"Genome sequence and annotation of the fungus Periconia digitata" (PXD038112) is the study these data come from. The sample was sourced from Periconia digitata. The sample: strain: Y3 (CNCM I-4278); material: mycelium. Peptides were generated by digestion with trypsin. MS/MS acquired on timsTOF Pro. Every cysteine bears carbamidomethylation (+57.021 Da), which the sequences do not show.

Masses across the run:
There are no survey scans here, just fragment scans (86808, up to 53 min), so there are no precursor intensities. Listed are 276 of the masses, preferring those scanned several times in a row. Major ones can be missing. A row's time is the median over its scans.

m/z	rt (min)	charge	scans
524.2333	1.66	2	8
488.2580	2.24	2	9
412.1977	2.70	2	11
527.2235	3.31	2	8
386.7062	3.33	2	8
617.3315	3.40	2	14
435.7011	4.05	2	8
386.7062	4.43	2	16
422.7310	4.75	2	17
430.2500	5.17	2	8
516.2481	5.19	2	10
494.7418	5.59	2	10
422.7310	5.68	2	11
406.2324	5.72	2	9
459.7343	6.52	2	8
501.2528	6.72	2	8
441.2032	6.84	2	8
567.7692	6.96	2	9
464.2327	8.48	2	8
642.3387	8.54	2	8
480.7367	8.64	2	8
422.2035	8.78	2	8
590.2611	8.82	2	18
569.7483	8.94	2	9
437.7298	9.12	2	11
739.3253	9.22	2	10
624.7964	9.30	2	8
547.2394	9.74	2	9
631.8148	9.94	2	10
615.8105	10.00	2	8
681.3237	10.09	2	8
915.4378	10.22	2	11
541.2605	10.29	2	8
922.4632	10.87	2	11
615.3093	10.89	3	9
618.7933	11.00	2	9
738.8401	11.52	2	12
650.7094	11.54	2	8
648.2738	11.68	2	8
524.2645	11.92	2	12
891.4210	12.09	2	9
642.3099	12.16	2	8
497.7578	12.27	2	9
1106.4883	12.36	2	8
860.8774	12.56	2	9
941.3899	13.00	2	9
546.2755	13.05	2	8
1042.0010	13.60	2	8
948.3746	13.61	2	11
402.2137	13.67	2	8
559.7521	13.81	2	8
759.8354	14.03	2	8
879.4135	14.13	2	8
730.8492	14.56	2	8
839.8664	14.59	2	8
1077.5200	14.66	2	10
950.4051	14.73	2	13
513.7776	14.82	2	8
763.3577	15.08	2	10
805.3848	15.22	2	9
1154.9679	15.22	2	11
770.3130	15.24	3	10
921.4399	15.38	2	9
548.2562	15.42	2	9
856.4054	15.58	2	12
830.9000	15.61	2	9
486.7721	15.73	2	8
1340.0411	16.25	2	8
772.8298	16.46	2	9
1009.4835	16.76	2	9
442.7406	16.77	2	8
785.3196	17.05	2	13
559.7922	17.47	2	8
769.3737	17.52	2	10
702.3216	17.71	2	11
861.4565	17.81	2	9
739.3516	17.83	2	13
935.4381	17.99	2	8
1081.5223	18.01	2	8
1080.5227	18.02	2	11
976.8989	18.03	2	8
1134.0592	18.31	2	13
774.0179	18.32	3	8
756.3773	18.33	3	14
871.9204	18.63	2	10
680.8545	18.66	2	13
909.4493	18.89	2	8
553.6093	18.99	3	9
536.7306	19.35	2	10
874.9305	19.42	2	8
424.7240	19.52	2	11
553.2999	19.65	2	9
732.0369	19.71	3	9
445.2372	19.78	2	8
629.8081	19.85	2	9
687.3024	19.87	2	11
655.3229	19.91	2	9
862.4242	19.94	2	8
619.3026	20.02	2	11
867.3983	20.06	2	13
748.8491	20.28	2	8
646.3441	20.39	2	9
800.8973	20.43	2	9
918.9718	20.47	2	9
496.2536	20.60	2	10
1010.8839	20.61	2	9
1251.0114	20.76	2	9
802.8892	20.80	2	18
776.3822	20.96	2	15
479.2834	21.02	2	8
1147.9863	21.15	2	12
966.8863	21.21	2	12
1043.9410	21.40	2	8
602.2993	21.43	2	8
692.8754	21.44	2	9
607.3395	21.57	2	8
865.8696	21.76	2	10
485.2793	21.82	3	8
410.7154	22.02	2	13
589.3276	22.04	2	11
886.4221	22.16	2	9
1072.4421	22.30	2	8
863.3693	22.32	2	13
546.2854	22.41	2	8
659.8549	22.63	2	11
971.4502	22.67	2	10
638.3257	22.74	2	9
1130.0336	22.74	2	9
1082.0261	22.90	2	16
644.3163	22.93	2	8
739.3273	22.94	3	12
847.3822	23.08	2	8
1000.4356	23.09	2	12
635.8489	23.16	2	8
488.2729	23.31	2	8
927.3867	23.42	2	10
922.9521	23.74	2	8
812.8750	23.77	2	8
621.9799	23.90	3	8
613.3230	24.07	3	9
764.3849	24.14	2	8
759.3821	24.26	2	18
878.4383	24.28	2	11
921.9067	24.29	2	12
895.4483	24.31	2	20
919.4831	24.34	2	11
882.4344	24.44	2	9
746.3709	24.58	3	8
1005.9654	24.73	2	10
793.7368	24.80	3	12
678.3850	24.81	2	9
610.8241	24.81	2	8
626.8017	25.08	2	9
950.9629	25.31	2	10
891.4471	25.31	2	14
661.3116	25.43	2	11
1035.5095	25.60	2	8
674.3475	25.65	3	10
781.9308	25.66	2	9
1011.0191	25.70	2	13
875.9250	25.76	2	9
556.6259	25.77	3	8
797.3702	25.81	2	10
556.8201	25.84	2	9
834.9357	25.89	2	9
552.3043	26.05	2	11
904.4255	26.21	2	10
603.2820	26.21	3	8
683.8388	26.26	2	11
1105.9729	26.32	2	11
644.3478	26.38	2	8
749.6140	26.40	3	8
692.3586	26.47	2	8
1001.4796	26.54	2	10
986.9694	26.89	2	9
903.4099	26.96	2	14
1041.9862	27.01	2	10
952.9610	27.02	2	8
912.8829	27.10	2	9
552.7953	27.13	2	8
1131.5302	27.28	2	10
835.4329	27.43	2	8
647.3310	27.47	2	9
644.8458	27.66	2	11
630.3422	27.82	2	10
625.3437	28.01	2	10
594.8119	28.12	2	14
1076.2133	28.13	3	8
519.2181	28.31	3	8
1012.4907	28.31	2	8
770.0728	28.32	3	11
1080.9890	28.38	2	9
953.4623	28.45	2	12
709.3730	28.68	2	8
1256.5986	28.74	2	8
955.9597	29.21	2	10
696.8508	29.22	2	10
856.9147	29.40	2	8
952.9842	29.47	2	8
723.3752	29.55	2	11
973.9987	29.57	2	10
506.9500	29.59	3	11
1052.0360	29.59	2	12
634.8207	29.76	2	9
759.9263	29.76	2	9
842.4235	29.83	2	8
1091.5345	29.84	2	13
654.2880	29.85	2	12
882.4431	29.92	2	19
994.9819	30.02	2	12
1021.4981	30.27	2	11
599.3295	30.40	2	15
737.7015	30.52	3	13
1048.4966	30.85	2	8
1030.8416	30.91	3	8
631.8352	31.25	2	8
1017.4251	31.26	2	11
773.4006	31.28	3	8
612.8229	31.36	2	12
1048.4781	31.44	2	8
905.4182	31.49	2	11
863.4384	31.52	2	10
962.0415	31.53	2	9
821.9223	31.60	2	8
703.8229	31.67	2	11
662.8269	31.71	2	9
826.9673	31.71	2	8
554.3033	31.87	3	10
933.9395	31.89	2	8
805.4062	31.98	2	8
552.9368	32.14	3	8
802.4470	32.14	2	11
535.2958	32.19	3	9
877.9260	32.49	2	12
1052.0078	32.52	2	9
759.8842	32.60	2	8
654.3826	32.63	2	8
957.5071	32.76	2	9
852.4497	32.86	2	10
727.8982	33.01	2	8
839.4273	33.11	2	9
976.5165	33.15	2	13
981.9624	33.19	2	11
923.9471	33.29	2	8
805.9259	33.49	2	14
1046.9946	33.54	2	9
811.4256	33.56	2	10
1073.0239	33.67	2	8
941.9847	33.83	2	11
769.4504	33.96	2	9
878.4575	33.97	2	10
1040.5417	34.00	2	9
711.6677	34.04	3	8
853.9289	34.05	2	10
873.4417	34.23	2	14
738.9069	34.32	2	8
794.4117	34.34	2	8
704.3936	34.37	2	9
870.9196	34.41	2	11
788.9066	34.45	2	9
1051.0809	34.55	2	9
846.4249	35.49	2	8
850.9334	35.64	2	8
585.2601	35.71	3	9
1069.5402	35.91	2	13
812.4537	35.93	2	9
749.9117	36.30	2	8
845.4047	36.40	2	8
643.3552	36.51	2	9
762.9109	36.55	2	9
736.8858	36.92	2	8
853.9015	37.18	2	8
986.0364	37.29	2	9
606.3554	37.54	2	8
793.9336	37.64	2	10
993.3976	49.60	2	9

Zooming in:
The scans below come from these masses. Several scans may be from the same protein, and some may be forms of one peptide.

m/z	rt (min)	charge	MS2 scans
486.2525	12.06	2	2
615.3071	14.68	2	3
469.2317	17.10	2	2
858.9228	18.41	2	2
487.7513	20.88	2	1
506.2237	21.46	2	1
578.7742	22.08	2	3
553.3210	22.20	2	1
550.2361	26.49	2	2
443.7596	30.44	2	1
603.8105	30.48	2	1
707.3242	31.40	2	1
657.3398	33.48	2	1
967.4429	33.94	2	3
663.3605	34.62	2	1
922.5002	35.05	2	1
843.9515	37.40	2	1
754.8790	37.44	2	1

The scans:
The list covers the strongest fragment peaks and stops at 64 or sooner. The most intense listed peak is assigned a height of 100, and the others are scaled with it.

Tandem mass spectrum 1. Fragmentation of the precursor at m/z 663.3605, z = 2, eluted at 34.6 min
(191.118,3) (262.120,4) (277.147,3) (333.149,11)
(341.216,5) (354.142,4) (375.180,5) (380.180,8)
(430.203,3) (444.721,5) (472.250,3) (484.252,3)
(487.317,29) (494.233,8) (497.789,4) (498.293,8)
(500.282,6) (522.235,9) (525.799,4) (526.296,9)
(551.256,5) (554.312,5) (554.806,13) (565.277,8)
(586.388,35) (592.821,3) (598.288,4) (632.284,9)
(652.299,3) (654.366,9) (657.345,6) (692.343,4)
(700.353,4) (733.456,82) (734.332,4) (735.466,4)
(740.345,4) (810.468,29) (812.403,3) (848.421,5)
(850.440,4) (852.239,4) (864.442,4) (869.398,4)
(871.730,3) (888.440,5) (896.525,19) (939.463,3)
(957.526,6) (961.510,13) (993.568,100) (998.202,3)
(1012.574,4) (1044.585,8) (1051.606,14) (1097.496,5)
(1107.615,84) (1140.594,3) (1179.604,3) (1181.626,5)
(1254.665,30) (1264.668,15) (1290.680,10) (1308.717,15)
Candidate sequences: {"AFGGPYFVGAVIK": "secure"}
Protein: Multidrug resistance-associated protein 1 (PDIGIT_LOCUS6457, A0A9W4UDL6)
Peak annotations: 993.568 -> y9; 1107.615 -> y11; 733.456 -> y7; 586.388 -> y6; 1254.665 -> y12; 487.317 -> y5; 896.525 -> y8; 333.149 -> b4; 654.366 -> parent-H2O(2+); 554.312 -> y11(2+); 341.216 -> internal GAVI; 740.345 -> b7; 525.799 -> y10(2+); 191.118 -> a2; 1179.604 -> b12; 430.203 -> b5

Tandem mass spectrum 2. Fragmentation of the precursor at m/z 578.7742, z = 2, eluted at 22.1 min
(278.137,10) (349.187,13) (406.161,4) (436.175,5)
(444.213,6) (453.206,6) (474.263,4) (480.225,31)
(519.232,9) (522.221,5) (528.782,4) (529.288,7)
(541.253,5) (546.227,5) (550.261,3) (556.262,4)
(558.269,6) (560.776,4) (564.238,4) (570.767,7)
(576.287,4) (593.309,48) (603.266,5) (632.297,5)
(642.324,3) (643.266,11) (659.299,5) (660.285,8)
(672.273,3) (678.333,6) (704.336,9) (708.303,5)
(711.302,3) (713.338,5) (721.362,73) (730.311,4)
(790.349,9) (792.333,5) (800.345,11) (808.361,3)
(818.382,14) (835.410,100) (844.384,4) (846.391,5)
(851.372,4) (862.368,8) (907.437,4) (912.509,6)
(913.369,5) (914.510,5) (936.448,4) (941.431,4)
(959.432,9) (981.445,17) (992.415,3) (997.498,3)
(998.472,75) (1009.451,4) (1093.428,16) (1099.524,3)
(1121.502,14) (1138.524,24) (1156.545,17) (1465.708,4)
Candidate sequences: {"GTYNQLMAMK": "secure"}
Protein: Multidrug resistance-associated protein 1 (PDIGIT_LOCUS6457, A0A9W4UDL6)
Peak annotations: 835.410 -> y7; 998.472 -> y8; 721.362 -> y6; 593.309 -> y5; 480.225 -> y4; 1156.545 -> parent; 981.445 -> y8-NH3; 818.382 -> y7-NH3; 349.187 -> y3; 704.336 -> y6-NH3; 790.349 -> b7-H2O; 660.285 -> b6-NH3; 862.368 -> b8-NH3; 436.175 -> b4; 541.253 -> y9-H2O(2+); 659.299 -> b6-H2O; 546.227 -> b5-H2O; 564.238 -> b5; 576.287 -> y5-NH3; 992.415 -> b9-H2O; 1099.524 -> y9; 808.361 -> b7; 550.261 -> y9(2+)

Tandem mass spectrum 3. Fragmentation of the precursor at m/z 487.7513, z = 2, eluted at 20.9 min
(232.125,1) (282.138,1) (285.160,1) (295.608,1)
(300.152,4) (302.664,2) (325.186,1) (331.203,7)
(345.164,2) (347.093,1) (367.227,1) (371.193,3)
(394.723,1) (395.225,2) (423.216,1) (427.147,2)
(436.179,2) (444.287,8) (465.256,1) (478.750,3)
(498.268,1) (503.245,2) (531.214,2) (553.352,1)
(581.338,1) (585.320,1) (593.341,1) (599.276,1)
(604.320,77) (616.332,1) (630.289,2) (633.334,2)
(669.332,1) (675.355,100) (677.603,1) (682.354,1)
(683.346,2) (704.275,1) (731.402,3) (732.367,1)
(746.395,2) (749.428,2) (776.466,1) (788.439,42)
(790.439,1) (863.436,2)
Candidate sequences: {"GELACIVGR": "secure"}
Protein: Multidrug resistance-associated protein 1 (PDIGIT_LOCUS6457, A0A9W4UDL6)
Peak annotations: 675.355 -> y6; 604.320 -> y5; 788.439 -> y7; 444.287 -> y4; 331.203 -> y3; 300.152 -> b3; 478.750 -> parent-H2O(2+); 371.193 -> b4; 531.214 -> b5; 302.664 -> y5(2+); 394.723 -> y7(2+); 282.138 -> b3-H2O

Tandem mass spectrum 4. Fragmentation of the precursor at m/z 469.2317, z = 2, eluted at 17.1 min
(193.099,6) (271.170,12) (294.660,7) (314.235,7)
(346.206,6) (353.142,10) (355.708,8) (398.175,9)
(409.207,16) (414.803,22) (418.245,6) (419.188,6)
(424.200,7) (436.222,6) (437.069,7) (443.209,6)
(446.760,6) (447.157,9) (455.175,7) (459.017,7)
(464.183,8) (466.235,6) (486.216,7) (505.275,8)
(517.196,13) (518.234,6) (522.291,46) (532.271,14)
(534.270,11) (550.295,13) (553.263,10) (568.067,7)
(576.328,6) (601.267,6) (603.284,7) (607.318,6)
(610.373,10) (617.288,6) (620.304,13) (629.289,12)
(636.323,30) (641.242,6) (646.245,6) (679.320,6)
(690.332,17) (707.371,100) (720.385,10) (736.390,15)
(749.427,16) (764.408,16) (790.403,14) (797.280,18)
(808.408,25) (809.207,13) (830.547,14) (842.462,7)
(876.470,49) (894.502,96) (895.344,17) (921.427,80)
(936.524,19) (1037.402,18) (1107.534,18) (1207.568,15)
Candidate sequences: {"ETANLFDK": "secure"}
Protein: Multidrug resistance-associated protein 1 (PDIGIT_LOCUS6457, A0A9W4UDL6)
Peak annotations: 707.371 -> y6; 522.291 -> y4; 409.207 -> y3; 790.403 -> y7-H2O

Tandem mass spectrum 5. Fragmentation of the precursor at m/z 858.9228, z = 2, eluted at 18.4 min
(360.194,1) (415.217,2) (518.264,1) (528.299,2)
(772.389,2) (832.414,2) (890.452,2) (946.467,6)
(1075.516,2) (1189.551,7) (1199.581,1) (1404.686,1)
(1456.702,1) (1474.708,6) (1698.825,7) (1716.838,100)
Candidate sequences: {"LEATINEGGSNLSAGQR": "secure"}
Protein: Multidrug resistance-associated protein 1 (PDIGIT_LOCUS6457, A0A9W4UDL6)
Peak annotations: 1716.838 -> parent; 1189.551 -> y12; 946.467 -> y10; 1474.708 -> y15; 415.217 -> b4; 832.414 -> y8; 528.299 -> b5; 1075.516 -> y11; 518.264 -> y5; 360.194 -> y3; 1456.702 -> y15-H2O; 1199.581 -> b12

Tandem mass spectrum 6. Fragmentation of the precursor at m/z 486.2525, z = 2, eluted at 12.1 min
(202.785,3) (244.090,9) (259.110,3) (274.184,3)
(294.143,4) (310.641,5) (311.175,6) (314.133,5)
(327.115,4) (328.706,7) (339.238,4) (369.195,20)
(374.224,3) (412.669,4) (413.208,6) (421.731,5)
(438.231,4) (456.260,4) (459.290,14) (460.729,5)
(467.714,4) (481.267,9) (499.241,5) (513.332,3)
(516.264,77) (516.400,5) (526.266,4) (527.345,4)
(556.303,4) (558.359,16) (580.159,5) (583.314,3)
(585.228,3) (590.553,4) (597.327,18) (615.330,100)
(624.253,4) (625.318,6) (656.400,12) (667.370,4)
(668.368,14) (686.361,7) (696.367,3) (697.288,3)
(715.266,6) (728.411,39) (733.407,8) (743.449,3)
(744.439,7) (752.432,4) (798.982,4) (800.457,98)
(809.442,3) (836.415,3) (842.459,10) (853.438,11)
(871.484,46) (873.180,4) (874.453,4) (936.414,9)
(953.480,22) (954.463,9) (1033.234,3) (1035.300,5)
Candidate sequences: {"ENIVFGHR": "secure"}
Protein: Multidrug resistance-associated protein 1 (PDIGIT_LOCUS6457, A0A9W4UDL6)
Peak annotations: 615.330 -> y5; 516.264 -> y4; 728.411 -> y6; 369.195 -> y3; 842.459 -> y7; 244.090 -> b2; 421.731 -> y7(2+); 499.241 -> y4-NH3; 438.231 -> b4-H2O
Likely also present: VAGGGAVLAAGK (2+, m/z 485.78): 413.208 -> b6; 459.290 -> y5; 558.359 -> y6; 800.457 -> y10

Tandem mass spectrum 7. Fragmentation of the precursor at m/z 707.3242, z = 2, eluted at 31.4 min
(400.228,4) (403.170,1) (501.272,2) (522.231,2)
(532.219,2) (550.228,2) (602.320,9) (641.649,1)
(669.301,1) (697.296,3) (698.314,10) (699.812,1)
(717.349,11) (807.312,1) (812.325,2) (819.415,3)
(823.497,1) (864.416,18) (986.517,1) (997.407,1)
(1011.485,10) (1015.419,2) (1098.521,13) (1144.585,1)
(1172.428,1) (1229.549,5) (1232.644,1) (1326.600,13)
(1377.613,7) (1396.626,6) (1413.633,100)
Candidate sequences: {"SPMSFFDTTPAGR": "secure"}
Protein: Multidrug resistance-associated protein 1 (PDIGIT_LOCUS6457, A0A9W4UDL6)
Peak annotations: 1413.633 -> parent; 864.416 -> y8; 1098.521 -> y10; 1326.600 -> y12; 717.349 -> y7; 1011.485 -> y9; 698.314 -> parent-H2O(2+); 602.320 -> y6; 1229.549 -> y11; 400.228 -> y4; 697.296 -> b6; 812.325 -> b7; 532.219 -> b5-H2O; 550.228 -> b5; 501.272 -> y5; 522.231 -> a5; 669.301 -> a6; 403.170 -> b4

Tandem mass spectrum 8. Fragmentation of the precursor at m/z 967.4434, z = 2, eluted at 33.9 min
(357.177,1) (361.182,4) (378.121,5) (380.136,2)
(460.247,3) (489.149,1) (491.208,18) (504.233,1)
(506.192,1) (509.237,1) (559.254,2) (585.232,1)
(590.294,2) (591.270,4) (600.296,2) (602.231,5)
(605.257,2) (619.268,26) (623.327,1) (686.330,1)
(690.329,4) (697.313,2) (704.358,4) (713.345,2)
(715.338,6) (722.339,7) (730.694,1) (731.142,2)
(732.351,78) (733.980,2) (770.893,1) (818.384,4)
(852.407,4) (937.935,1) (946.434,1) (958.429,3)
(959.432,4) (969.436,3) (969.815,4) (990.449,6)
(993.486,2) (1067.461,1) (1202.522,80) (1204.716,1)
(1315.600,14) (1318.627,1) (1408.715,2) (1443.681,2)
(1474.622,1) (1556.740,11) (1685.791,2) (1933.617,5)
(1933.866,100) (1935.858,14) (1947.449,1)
Candidate sequences: {"DDFLQLPDGDQTEVGER": "secure"}
Protein: Multidrug resistance-associated protein 1 (PDIGIT_LOCUS6457, A0A9W4UDL6)
Peak annotations: 1933.866 -> parent; 1202.522 -> y11; 732.351 -> b6; 619.268 -> b5; 491.208 -> b4; 1315.600 -> y12; 1556.740 -> y14; 722.339 -> y13(2+); 990.449 -> y9; 378.121 -> b3; 704.358 -> a6; 818.384 -> y7; 852.407 -> y15(2+); 361.182 -> y3; 591.270 -> a5; 690.329 -> y6; 460.247 -> y4; 958.429 -> parent-H2O(2+); 1443.681 -> y13; 1685.791 -> y15-H2O; 1474.622 -> b13

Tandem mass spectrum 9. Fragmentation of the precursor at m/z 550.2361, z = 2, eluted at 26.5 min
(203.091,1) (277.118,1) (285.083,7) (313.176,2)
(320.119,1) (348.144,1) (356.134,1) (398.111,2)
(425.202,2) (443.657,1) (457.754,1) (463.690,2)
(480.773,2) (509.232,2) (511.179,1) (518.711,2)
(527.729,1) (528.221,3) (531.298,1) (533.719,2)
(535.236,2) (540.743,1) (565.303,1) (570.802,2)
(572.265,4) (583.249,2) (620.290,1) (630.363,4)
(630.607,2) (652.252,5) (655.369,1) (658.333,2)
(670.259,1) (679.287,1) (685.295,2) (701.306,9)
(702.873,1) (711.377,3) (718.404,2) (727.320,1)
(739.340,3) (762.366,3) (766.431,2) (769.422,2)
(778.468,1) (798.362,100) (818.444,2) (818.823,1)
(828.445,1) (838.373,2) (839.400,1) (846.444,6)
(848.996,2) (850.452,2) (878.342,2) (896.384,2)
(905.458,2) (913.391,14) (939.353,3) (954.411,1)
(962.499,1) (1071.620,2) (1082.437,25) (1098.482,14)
Candidate sequences: {"WDPEFYDK": "secure"}
Protein: Multidrug resistance-associated protein 1 (PDIGIT_LOCUS6457, A0A9W4UDL6)
Peak annotations: 798.362 -> y6; 913.391 -> y7; 701.306 -> y5; 572.265 -> y4; 425.202 -> y3; 277.118 -> internal EF

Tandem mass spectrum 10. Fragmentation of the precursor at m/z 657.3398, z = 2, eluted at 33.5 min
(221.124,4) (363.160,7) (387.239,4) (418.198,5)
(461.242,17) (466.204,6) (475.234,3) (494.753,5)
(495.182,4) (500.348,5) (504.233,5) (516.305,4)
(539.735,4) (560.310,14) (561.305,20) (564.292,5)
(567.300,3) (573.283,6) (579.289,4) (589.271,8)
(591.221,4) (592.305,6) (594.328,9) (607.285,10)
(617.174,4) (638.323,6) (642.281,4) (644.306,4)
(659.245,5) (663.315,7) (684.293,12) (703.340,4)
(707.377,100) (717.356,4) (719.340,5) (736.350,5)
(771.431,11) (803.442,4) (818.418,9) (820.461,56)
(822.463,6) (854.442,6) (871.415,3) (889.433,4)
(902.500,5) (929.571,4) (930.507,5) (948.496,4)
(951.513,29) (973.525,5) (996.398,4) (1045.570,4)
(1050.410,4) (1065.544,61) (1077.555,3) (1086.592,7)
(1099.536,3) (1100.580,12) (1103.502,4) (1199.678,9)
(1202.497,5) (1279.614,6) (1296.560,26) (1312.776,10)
Candidate sequences: {"TFNMLFVNTAR": "probable"}
Protein: Multidrug resistance-associated protein 1 (PDIGIT_LOCUS6457, A0A9W4UDL6)
Peak annotations: 707.377 -> y6; 1065.544 -> y9; 820.461 -> y7; 461.242 -> y4; 560.310 -> y5; 607.285 -> b5; 589.271 -> b5-H2O; 363.160 -> b3; 221.124 -> a2; 579.289 -> a5

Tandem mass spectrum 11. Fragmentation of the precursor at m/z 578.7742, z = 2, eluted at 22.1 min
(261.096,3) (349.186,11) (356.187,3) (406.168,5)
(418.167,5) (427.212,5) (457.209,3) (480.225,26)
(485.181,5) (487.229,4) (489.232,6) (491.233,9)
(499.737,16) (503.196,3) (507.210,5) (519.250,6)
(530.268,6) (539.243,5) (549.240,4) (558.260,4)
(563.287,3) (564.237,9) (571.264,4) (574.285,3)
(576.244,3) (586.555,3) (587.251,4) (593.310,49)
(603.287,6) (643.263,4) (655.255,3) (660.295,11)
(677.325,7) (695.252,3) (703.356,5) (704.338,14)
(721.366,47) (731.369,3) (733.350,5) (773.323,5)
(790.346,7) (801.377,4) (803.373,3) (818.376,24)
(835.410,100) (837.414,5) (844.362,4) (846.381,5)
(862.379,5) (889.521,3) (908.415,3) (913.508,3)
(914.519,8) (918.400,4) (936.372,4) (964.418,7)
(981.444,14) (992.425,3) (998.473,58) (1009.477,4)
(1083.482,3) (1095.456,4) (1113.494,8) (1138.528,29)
Same precursor as scan 2 and at about the same time. The peaks in common include that scan's b5, y3, y4, y5, y6, y7 and y8.
Candidate sequences: {"GTYNQLMAMK": "secure"}
Protein: Multidrug resistance-associated protein 1 (PDIGIT_LOCUS6457, A0A9W4UDL6)
Peak annotations: 835.410 -> y7; 998.473 -> y8; 593.310 -> y5; 721.366 -> y6; 480.225 -> y4; 818.376 -> y7-NH3; 499.737 -> y8(2+); 704.338 -> y6-NH3; 981.444 -> y8-NH3; 349.186 -> y3; 660.295 -> b6-NH3; 491.233 -> y8-NH3(2+); 564.237 -> b5; 677.325 -> b6; 790.346 -> b7-H2O; 519.250 -> internal YNQL; 418.167 -> b4-H2O; 862.379 -> b8-NH3; 406.168 -> internal YNQ; 487.229 -> internal NQLM; 356.187 -> internal NQL; 992.425 -> b9-H2O

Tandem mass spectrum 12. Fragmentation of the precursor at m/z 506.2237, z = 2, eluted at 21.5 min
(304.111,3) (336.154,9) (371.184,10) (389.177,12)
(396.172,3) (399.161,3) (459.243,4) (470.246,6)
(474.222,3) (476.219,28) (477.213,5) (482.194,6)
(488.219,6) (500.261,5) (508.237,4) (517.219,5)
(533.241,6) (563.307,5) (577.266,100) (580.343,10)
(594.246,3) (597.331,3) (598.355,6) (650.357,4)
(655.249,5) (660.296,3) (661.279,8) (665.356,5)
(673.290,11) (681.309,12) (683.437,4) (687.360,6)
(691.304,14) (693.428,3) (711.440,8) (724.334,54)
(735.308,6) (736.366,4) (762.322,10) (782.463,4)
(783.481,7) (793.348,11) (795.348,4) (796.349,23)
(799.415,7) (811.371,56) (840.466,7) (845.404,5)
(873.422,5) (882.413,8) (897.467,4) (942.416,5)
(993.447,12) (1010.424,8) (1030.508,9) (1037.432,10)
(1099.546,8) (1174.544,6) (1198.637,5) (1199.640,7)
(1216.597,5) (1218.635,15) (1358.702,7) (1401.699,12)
Candidate sequences: {"EASFTWDR": "secure"}
Protein: Multidrug resistance-associated protein 1 (PDIGIT_LOCUS6457, A0A9W4UDL6)
Peak annotations: 577.266 -> y4; 811.371 -> y6; 724.334 -> y5; 476.219 -> y3; 793.348 -> y6-H2O; 336.154 -> internal SFT; 882.413 -> y7

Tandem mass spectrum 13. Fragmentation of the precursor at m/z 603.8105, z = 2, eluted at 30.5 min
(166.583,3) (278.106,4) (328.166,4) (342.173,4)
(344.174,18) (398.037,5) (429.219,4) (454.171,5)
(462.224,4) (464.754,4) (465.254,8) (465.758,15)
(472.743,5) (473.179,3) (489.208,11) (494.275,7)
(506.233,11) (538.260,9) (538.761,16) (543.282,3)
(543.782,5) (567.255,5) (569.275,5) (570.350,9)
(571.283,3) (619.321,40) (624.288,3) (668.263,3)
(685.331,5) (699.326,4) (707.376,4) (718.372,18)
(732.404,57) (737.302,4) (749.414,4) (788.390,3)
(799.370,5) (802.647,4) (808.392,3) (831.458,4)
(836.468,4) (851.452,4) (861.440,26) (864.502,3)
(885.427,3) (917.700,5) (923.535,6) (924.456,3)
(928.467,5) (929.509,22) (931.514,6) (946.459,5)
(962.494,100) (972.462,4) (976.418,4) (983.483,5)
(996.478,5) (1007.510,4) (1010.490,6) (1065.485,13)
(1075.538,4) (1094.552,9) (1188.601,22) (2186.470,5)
Candidate sequences: {"LMTEILNNMK": "secure"}
Protein: Multidrug resistance-associated protein 1 (PDIGIT_LOCUS6457, A0A9W4UDL6)
Peak annotations: 962.494 -> y8; 732.404 -> y6; 619.321 -> y5; 861.440 -> y7; 538.761 -> y9-NH3(2+); 506.233 -> y4; 489.208 -> y4-NH3; 538.260 -> y9-H2O(2+); 472.743 -> y8-H2O(2+); 342.173 -> internal LNN; 328.166 -> b3-H2O

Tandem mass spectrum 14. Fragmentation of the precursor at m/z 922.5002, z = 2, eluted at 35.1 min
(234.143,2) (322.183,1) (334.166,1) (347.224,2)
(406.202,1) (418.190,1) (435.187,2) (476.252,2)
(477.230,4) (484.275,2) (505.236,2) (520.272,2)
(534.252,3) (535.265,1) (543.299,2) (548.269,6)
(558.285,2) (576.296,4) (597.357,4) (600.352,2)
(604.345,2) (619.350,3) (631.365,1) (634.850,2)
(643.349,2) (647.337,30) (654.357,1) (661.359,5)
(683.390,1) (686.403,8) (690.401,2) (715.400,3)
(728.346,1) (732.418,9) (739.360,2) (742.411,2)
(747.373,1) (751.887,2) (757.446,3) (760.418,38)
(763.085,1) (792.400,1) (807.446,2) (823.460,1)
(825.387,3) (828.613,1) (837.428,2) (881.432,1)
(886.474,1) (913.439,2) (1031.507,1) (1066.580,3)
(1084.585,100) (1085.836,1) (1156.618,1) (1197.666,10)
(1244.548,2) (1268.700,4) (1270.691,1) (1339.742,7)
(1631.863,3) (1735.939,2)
Candidate sequences: {"VLEYAALPTEAPEIISK": "secure"}
Protein: Multidrug resistance-associated protein 1 (PDIGIT_LOCUS6457, A0A9W4UDL6)
Peak annotations: 1084.585 -> y10; 760.418 -> b7; 647.337 -> b6; 1197.666 -> y11; 686.403 -> y6; 1339.742 -> y13; 661.359 -> y13-H2O(2+); 576.296 -> b5; 477.230 -> internal LEYA; 1268.700 -> y12; 1631.863 -> y15; 757.446 -> y7; 1066.580 -> y10-H2O; 742.411 -> b7-H2O; 558.285 -> b5-H2O; 347.224 -> y3; 435.187 -> internal EYAA; 634.850 -> y12(2+); 234.143 -> y2; 886.474 -> y8

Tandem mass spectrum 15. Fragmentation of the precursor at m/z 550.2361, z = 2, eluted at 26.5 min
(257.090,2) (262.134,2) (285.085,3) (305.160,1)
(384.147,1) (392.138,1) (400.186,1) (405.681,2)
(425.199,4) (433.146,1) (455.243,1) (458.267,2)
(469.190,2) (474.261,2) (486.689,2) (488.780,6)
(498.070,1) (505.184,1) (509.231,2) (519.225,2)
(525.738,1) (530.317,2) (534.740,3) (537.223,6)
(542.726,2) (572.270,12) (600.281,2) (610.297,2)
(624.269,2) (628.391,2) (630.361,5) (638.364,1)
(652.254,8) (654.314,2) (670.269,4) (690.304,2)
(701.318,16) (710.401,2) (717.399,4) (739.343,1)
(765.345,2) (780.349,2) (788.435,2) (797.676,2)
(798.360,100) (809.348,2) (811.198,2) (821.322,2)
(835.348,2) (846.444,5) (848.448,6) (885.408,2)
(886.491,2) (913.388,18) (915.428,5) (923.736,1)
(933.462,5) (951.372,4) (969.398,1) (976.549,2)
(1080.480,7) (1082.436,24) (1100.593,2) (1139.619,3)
The same precursor as scan 9 and at about the same time. Shared peaks include that scan's y3, y4, y5, y6 and y7.
Candidate sequences: {"WDPEFYDK": "secure"}
Protein: Multidrug resistance-associated protein 1 (PDIGIT_LOCUS6457, A0A9W4UDL6)
Peak annotations: 798.360 -> y6; 913.388 -> y7; 701.318 -> y5; 572.270 -> y4; 652.254 -> internal PEFYD; 425.199 -> y3; 780.349 -> y6-H2O; 262.134 -> y2

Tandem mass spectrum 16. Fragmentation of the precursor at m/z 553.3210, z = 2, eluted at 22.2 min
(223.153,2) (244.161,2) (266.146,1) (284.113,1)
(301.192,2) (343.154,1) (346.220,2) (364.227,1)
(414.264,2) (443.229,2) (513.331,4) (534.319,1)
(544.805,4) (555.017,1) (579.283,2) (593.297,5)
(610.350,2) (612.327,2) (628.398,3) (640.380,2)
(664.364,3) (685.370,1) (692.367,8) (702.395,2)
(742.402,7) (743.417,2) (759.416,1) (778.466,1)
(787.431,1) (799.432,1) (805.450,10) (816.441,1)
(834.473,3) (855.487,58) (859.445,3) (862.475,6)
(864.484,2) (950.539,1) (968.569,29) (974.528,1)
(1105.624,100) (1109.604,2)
Candidate sequences: {"HLIDNVLGPK": "secure"}
Protein: Multidrug resistance-associated protein 1 (PDIGIT_LOCUS6457, A0A9W4UDL6)
Peak annotations: 1105.624 -> parent; 855.487 -> y8; 968.569 -> y9; 805.450 -> b7; 692.367 -> b6; 742.402 -> y7; 862.475 -> b8; 593.297 -> b5; 513.331 -> y5; 544.805 -> parent-NH3(2+); 834.473 -> a8; 414.264 -> y4; 223.153 -> a2; 346.220 -> b3-H2O; 244.161 -> y2; 610.350 -> y6-NH3; 364.227 -> b3; 787.431 -> b7-H2O

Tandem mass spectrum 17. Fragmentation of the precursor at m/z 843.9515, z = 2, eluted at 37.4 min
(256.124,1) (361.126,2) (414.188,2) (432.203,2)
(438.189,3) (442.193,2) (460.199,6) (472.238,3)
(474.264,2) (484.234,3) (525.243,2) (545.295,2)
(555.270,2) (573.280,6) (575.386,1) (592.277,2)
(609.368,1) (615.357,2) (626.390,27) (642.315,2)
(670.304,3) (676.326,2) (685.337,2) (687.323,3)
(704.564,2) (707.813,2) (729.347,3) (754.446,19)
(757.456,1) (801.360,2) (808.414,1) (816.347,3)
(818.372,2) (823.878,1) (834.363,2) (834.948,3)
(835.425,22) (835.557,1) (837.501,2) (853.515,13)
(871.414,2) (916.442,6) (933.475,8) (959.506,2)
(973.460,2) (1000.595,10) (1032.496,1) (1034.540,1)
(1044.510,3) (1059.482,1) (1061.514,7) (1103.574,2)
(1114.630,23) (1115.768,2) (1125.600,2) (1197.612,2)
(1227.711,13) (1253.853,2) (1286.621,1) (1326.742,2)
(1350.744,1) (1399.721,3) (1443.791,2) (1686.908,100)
Candidate sequences: {"TGSDVLNFVQPQLLR": "secure"}
Protein: Multidrug resistance-associated protein 1 (PDIGIT_LOCUS6457, A0A9W4UDL6)
Peak annotations: 1686.908 -> parent; 626.390 -> y5; 1114.630 -> y9; 754.446 -> y6; 1227.711 -> y10; 853.515 -> y7; 1000.595 -> y8; 1061.514 -> b10; 573.280 -> b6; 460.199 -> b5; 916.442 -> b9-NH3; 834.948 -> parent-H2O(2+); 687.323 -> b7; 670.304 -> b7-NH3; 1399.721 -> b13; 432.203 -> a5; 555.270 -> b6-H2O; 474.264 -> internal VLNF; 361.126 -> b4; 442.193 -> b5-H2O; 1286.621 -> b12; 609.368 -> y5-NH3

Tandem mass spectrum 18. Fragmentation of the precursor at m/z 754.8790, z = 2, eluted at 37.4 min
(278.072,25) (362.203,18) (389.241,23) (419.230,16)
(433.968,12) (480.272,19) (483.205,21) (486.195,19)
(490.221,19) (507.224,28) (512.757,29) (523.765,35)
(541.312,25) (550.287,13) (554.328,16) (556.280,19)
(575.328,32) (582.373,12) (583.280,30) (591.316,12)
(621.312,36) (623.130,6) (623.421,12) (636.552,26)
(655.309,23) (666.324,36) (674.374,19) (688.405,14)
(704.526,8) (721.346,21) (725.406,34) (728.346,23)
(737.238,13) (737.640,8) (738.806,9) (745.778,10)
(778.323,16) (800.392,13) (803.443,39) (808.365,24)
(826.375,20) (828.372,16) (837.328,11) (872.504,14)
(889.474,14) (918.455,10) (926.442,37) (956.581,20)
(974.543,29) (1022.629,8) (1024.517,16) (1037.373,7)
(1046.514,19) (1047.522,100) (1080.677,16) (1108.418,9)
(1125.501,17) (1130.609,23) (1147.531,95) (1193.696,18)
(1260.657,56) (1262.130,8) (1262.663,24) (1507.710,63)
Candidate sequences: {"TFLTQDDLWTLR": "secure"}
Protein: Multidrug resistance-associated protein 1 (PDIGIT_LOCUS6457, A0A9W4UDL6)
Peak annotations: 1260.657 -> y10; 803.443 -> y6; 523.765 -> y8(2+); 575.328 -> y4; 1046.514 -> y8; 362.203 -> b3; 688.405 -> y5; 591.316 -> b5; 918.455 -> y7

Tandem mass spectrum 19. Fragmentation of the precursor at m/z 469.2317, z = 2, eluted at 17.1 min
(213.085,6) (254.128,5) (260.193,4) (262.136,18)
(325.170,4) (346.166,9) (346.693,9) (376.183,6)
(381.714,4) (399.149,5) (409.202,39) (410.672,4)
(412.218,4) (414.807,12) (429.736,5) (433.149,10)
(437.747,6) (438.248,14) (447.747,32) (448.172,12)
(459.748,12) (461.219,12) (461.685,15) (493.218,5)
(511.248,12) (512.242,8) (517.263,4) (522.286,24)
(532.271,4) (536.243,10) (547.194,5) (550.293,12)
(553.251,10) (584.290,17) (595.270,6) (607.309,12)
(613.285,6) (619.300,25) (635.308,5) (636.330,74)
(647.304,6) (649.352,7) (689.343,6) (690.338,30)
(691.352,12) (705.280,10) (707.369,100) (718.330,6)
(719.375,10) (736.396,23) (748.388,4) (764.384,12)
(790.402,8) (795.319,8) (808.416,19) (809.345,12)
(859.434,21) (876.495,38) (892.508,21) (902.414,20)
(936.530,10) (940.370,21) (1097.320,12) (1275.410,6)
The same precursor as scan 4 and at about the same time. Shared peaks include scan 4's y3, y4 and y6.
Candidate sequences: {"ETANLFDK": "secure"}
Protein: Multidrug resistance-associated protein 1 (PDIGIT_LOCUS6457, A0A9W4UDL6)
Peak annotations: 707.369 -> y6; 636.330 -> y5; 409.202 -> y3; 690.338 -> y6-NH3; 619.300 -> y5-NH3; 522.286 -> y4; 808.416 -> y7; 262.136 -> y2; 511.248 -> b5-H2O; 790.402 -> y7-H2O; 512.242 -> b5-NH3; 689.343 -> y6-H2O; 376.183 -> internal LFD; 213.085 -> b2-H2O; 399.149 -> b4-NH3

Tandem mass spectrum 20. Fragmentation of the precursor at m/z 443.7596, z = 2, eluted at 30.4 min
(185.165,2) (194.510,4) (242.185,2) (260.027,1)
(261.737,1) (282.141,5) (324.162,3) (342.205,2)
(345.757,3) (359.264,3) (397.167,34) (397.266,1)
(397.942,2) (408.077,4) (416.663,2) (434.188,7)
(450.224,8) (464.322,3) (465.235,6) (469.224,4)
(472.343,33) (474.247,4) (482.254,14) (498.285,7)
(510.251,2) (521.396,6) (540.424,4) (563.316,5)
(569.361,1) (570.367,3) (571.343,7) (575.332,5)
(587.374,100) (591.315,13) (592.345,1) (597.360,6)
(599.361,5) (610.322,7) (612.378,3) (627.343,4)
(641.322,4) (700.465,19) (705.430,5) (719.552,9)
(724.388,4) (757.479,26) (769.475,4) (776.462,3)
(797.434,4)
Candidate sequences: {"EGLDLVLK": "secure"}
Protein: Multidrug resistance-associated protein 1 (PDIGIT_LOCUS6457, A0A9W4UDL6)
Peak annotations: 587.374 -> y5; 397.167 -> b4-H2O; 472.343 -> y4; 757.479 -> y7; 700.465 -> y6; 282.141 -> b3-H2O; 627.343 -> b6; 359.264 -> y3; 242.185 -> y2-H2O; 510.251 -> b5-H2O; 569.361 -> y5-H2O

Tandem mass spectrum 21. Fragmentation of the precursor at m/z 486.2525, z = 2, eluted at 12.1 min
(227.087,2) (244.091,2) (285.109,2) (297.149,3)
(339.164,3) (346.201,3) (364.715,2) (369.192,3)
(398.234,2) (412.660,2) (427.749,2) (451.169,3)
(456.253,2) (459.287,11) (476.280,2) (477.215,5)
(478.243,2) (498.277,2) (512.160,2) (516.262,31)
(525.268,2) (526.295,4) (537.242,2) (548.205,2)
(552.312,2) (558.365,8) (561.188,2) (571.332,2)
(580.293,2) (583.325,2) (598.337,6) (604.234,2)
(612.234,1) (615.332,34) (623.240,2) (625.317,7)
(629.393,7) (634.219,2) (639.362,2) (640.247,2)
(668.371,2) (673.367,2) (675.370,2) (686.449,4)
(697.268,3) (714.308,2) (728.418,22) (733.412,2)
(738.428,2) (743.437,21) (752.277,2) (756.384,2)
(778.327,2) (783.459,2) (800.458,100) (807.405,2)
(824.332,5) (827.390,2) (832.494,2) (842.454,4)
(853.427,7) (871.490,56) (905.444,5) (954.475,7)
The same precursor as scan 6 and at about the same time. Shared peaks include scan 6's b2, y3, y4, y5, y6 and y7.
Candidate sequences: {"ENIVFGHR": "secure"}
Protein: Multidrug resistance-associated protein 1 (PDIGIT_LOCUS6457, A0A9W4UDL6)
Peak annotations: 615.332 -> y5; 516.262 -> y4; 728.418 -> y6; 842.454 -> y7; 369.192 -> y3; 339.164 -> b3-H2O; 456.253 -> b4; 244.091 -> b2; 364.715 -> y6(2+)
Likely also present: VAGGGAVLAAGK (2+, m/z 485.78): 459.287 -> y5; 629.393 -> y7; 743.437 -> y9; 800.458 -> y10; 871.490 -> y11

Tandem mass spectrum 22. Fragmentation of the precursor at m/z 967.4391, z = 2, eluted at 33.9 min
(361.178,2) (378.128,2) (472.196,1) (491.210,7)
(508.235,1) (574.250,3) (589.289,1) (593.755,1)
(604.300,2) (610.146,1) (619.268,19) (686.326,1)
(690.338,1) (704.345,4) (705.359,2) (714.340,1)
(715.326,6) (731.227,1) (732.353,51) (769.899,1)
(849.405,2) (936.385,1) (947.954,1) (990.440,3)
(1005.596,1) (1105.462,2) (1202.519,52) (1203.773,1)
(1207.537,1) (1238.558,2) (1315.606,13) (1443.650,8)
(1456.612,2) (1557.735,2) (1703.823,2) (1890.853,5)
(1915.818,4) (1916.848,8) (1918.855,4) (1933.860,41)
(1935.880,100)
Same precursor as scan 8 and at about the same time. Recurring here: scan 8's b5, b6, y3, y6, y9, y11, y12 and y13.
Candidate sequences: {"DDFLQLPDGDQTEVGER": "secure"}
Protein: Multidrug resistance-associated protein 1 (PDIGIT_LOCUS6457, A0A9W4UDL6)
Peak annotations: 1202.519 -> y11; 732.353 -> b6; 1933.860 -> parent; 619.268 -> b5; 1315.606 -> y12; 1443.650 -> y13; 491.210 -> b4; 715.326 -> b6-NH3; 990.440 -> y9; 361.178 -> y3; 378.128 -> b3; 1456.612 -> b13-H2O; 1703.823 -> y15; 1105.462 -> y10; 714.340 -> b6-H2O; 589.289 -> y5; 690.338 -> y6

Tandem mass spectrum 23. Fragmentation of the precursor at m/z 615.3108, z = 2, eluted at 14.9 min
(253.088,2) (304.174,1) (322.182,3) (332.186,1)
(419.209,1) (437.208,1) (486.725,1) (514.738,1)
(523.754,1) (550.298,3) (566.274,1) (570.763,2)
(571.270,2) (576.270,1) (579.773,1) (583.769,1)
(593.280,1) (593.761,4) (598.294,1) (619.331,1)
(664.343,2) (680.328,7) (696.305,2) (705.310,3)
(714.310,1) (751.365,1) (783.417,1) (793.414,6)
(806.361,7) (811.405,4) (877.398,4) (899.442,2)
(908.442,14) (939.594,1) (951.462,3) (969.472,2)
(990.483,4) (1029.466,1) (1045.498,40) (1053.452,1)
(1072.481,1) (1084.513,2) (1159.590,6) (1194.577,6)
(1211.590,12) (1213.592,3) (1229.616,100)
Candidate sequences: {"ALHDINFSANK": "secure"}
Protein: Multidrug resistance-associated protein 1 (PDIGIT_LOCUS6457, A0A9W4UDL6)
Peak annotations: 1229.616 -> parent; 1045.498 -> y9; 908.442 -> y8; 680.328 -> y6; 793.414 -> y7; 811.405 -> b7; 550.298 -> b5; 951.462 -> b9-H2O; 322.182 -> b3; 571.270 -> y10-NH3(2+); 969.472 -> b9; 664.343 -> b6; 332.186 -> y3; 419.209 -> b4-H2O; 304.174 -> b3-H2O; 437.208 -> b4; 514.738 -> y9-NH3(2+)

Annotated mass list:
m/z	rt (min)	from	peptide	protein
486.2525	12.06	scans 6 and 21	ENIVFGHR	Multidrug resistance-associated protein 1 (A0A9W4UDL6)
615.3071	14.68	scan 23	ALHDINFSANK	Multidrug resistance-associated protein 1 (A0A9W4UDL6)
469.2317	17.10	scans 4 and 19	ETANLFDK	Multidrug resistance-associated protein 1 (A0A9W4UDL6)
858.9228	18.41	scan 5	LEATINEGGSNLSAGQR	Multidrug resistance-associated protein 1 (A0A9W4UDL6)
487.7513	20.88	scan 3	GELACIVGR	Multidrug resistance-associated protein 1 (A0A9W4UDL6)
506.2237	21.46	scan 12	EASFTWDR	Multidrug resistance-associated protein 1 (A0A9W4UDL6)
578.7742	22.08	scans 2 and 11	GTYNQLMAMK	Multidrug resistance-associated protein 1 (A0A9W4UDL6)
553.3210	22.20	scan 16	HLIDNVLGPK	Multidrug resistance-associated protein 1 (A0A9W4UDL6)
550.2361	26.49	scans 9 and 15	WDPEFYDK	Multidrug resistance-associated protein 1 (A0A9W4UDL6)
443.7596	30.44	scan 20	EGLDLVLK	Multidrug resistance-associated protein 1 (A0A9W4UDL6)
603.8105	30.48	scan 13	LMTEILNNMK	Multidrug resistance-associated protein 1 (A0A9W4UDL6)
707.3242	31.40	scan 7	SPMSFFDTTPAGR	Multidrug resistance-associated protein 1 (A0A9W4UDL6)
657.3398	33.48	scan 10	TFNMLFVNTAR	Multidrug resistance-associated protein 1 (A0A9W4UDL6)
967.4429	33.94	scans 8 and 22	DDFLQLPDGDQTEVGER	Multidrug resistance-associated protein 1 (A0A9W4UDL6)
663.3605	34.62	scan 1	AFGGPYFVGAVIK	Multidrug resistance-associated protein 1 (A0A9W4UDL6)
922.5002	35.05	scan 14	VLEYAALPTEAPEIISK	Multidrug resistance-associated protein 1 (A0A9W4UDL6)
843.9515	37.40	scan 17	TGSDVLNFVQPQLLR	Multidrug resistance-associated protein 1 (A0A9W4UDL6)
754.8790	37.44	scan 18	TFLTQDDLWTLR	Multidrug resistance-associated protein 1 (A0A9W4UDL6)

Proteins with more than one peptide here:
- Scans 1, 2, 3, 4, 5, 6, 7, 8, 9, 10, 11, 12, 13, 14, 15, 16, 17, 18, 19, 20, 21, 22 and 23: 18 peptides of Multidrug resistance-associated protein 1 (PDIGIT_LOCUS6457, A0A9W4UDL6). These scans cover residues 249-260, 267-274, 294-321, 482-491, 626-633, 639-658, 703-718, 727-743, 784-793, 829-838, 1049-1061, 1080-1090, 1257-1273, 1297-1304 and 1412-1428 of its 1533 residues.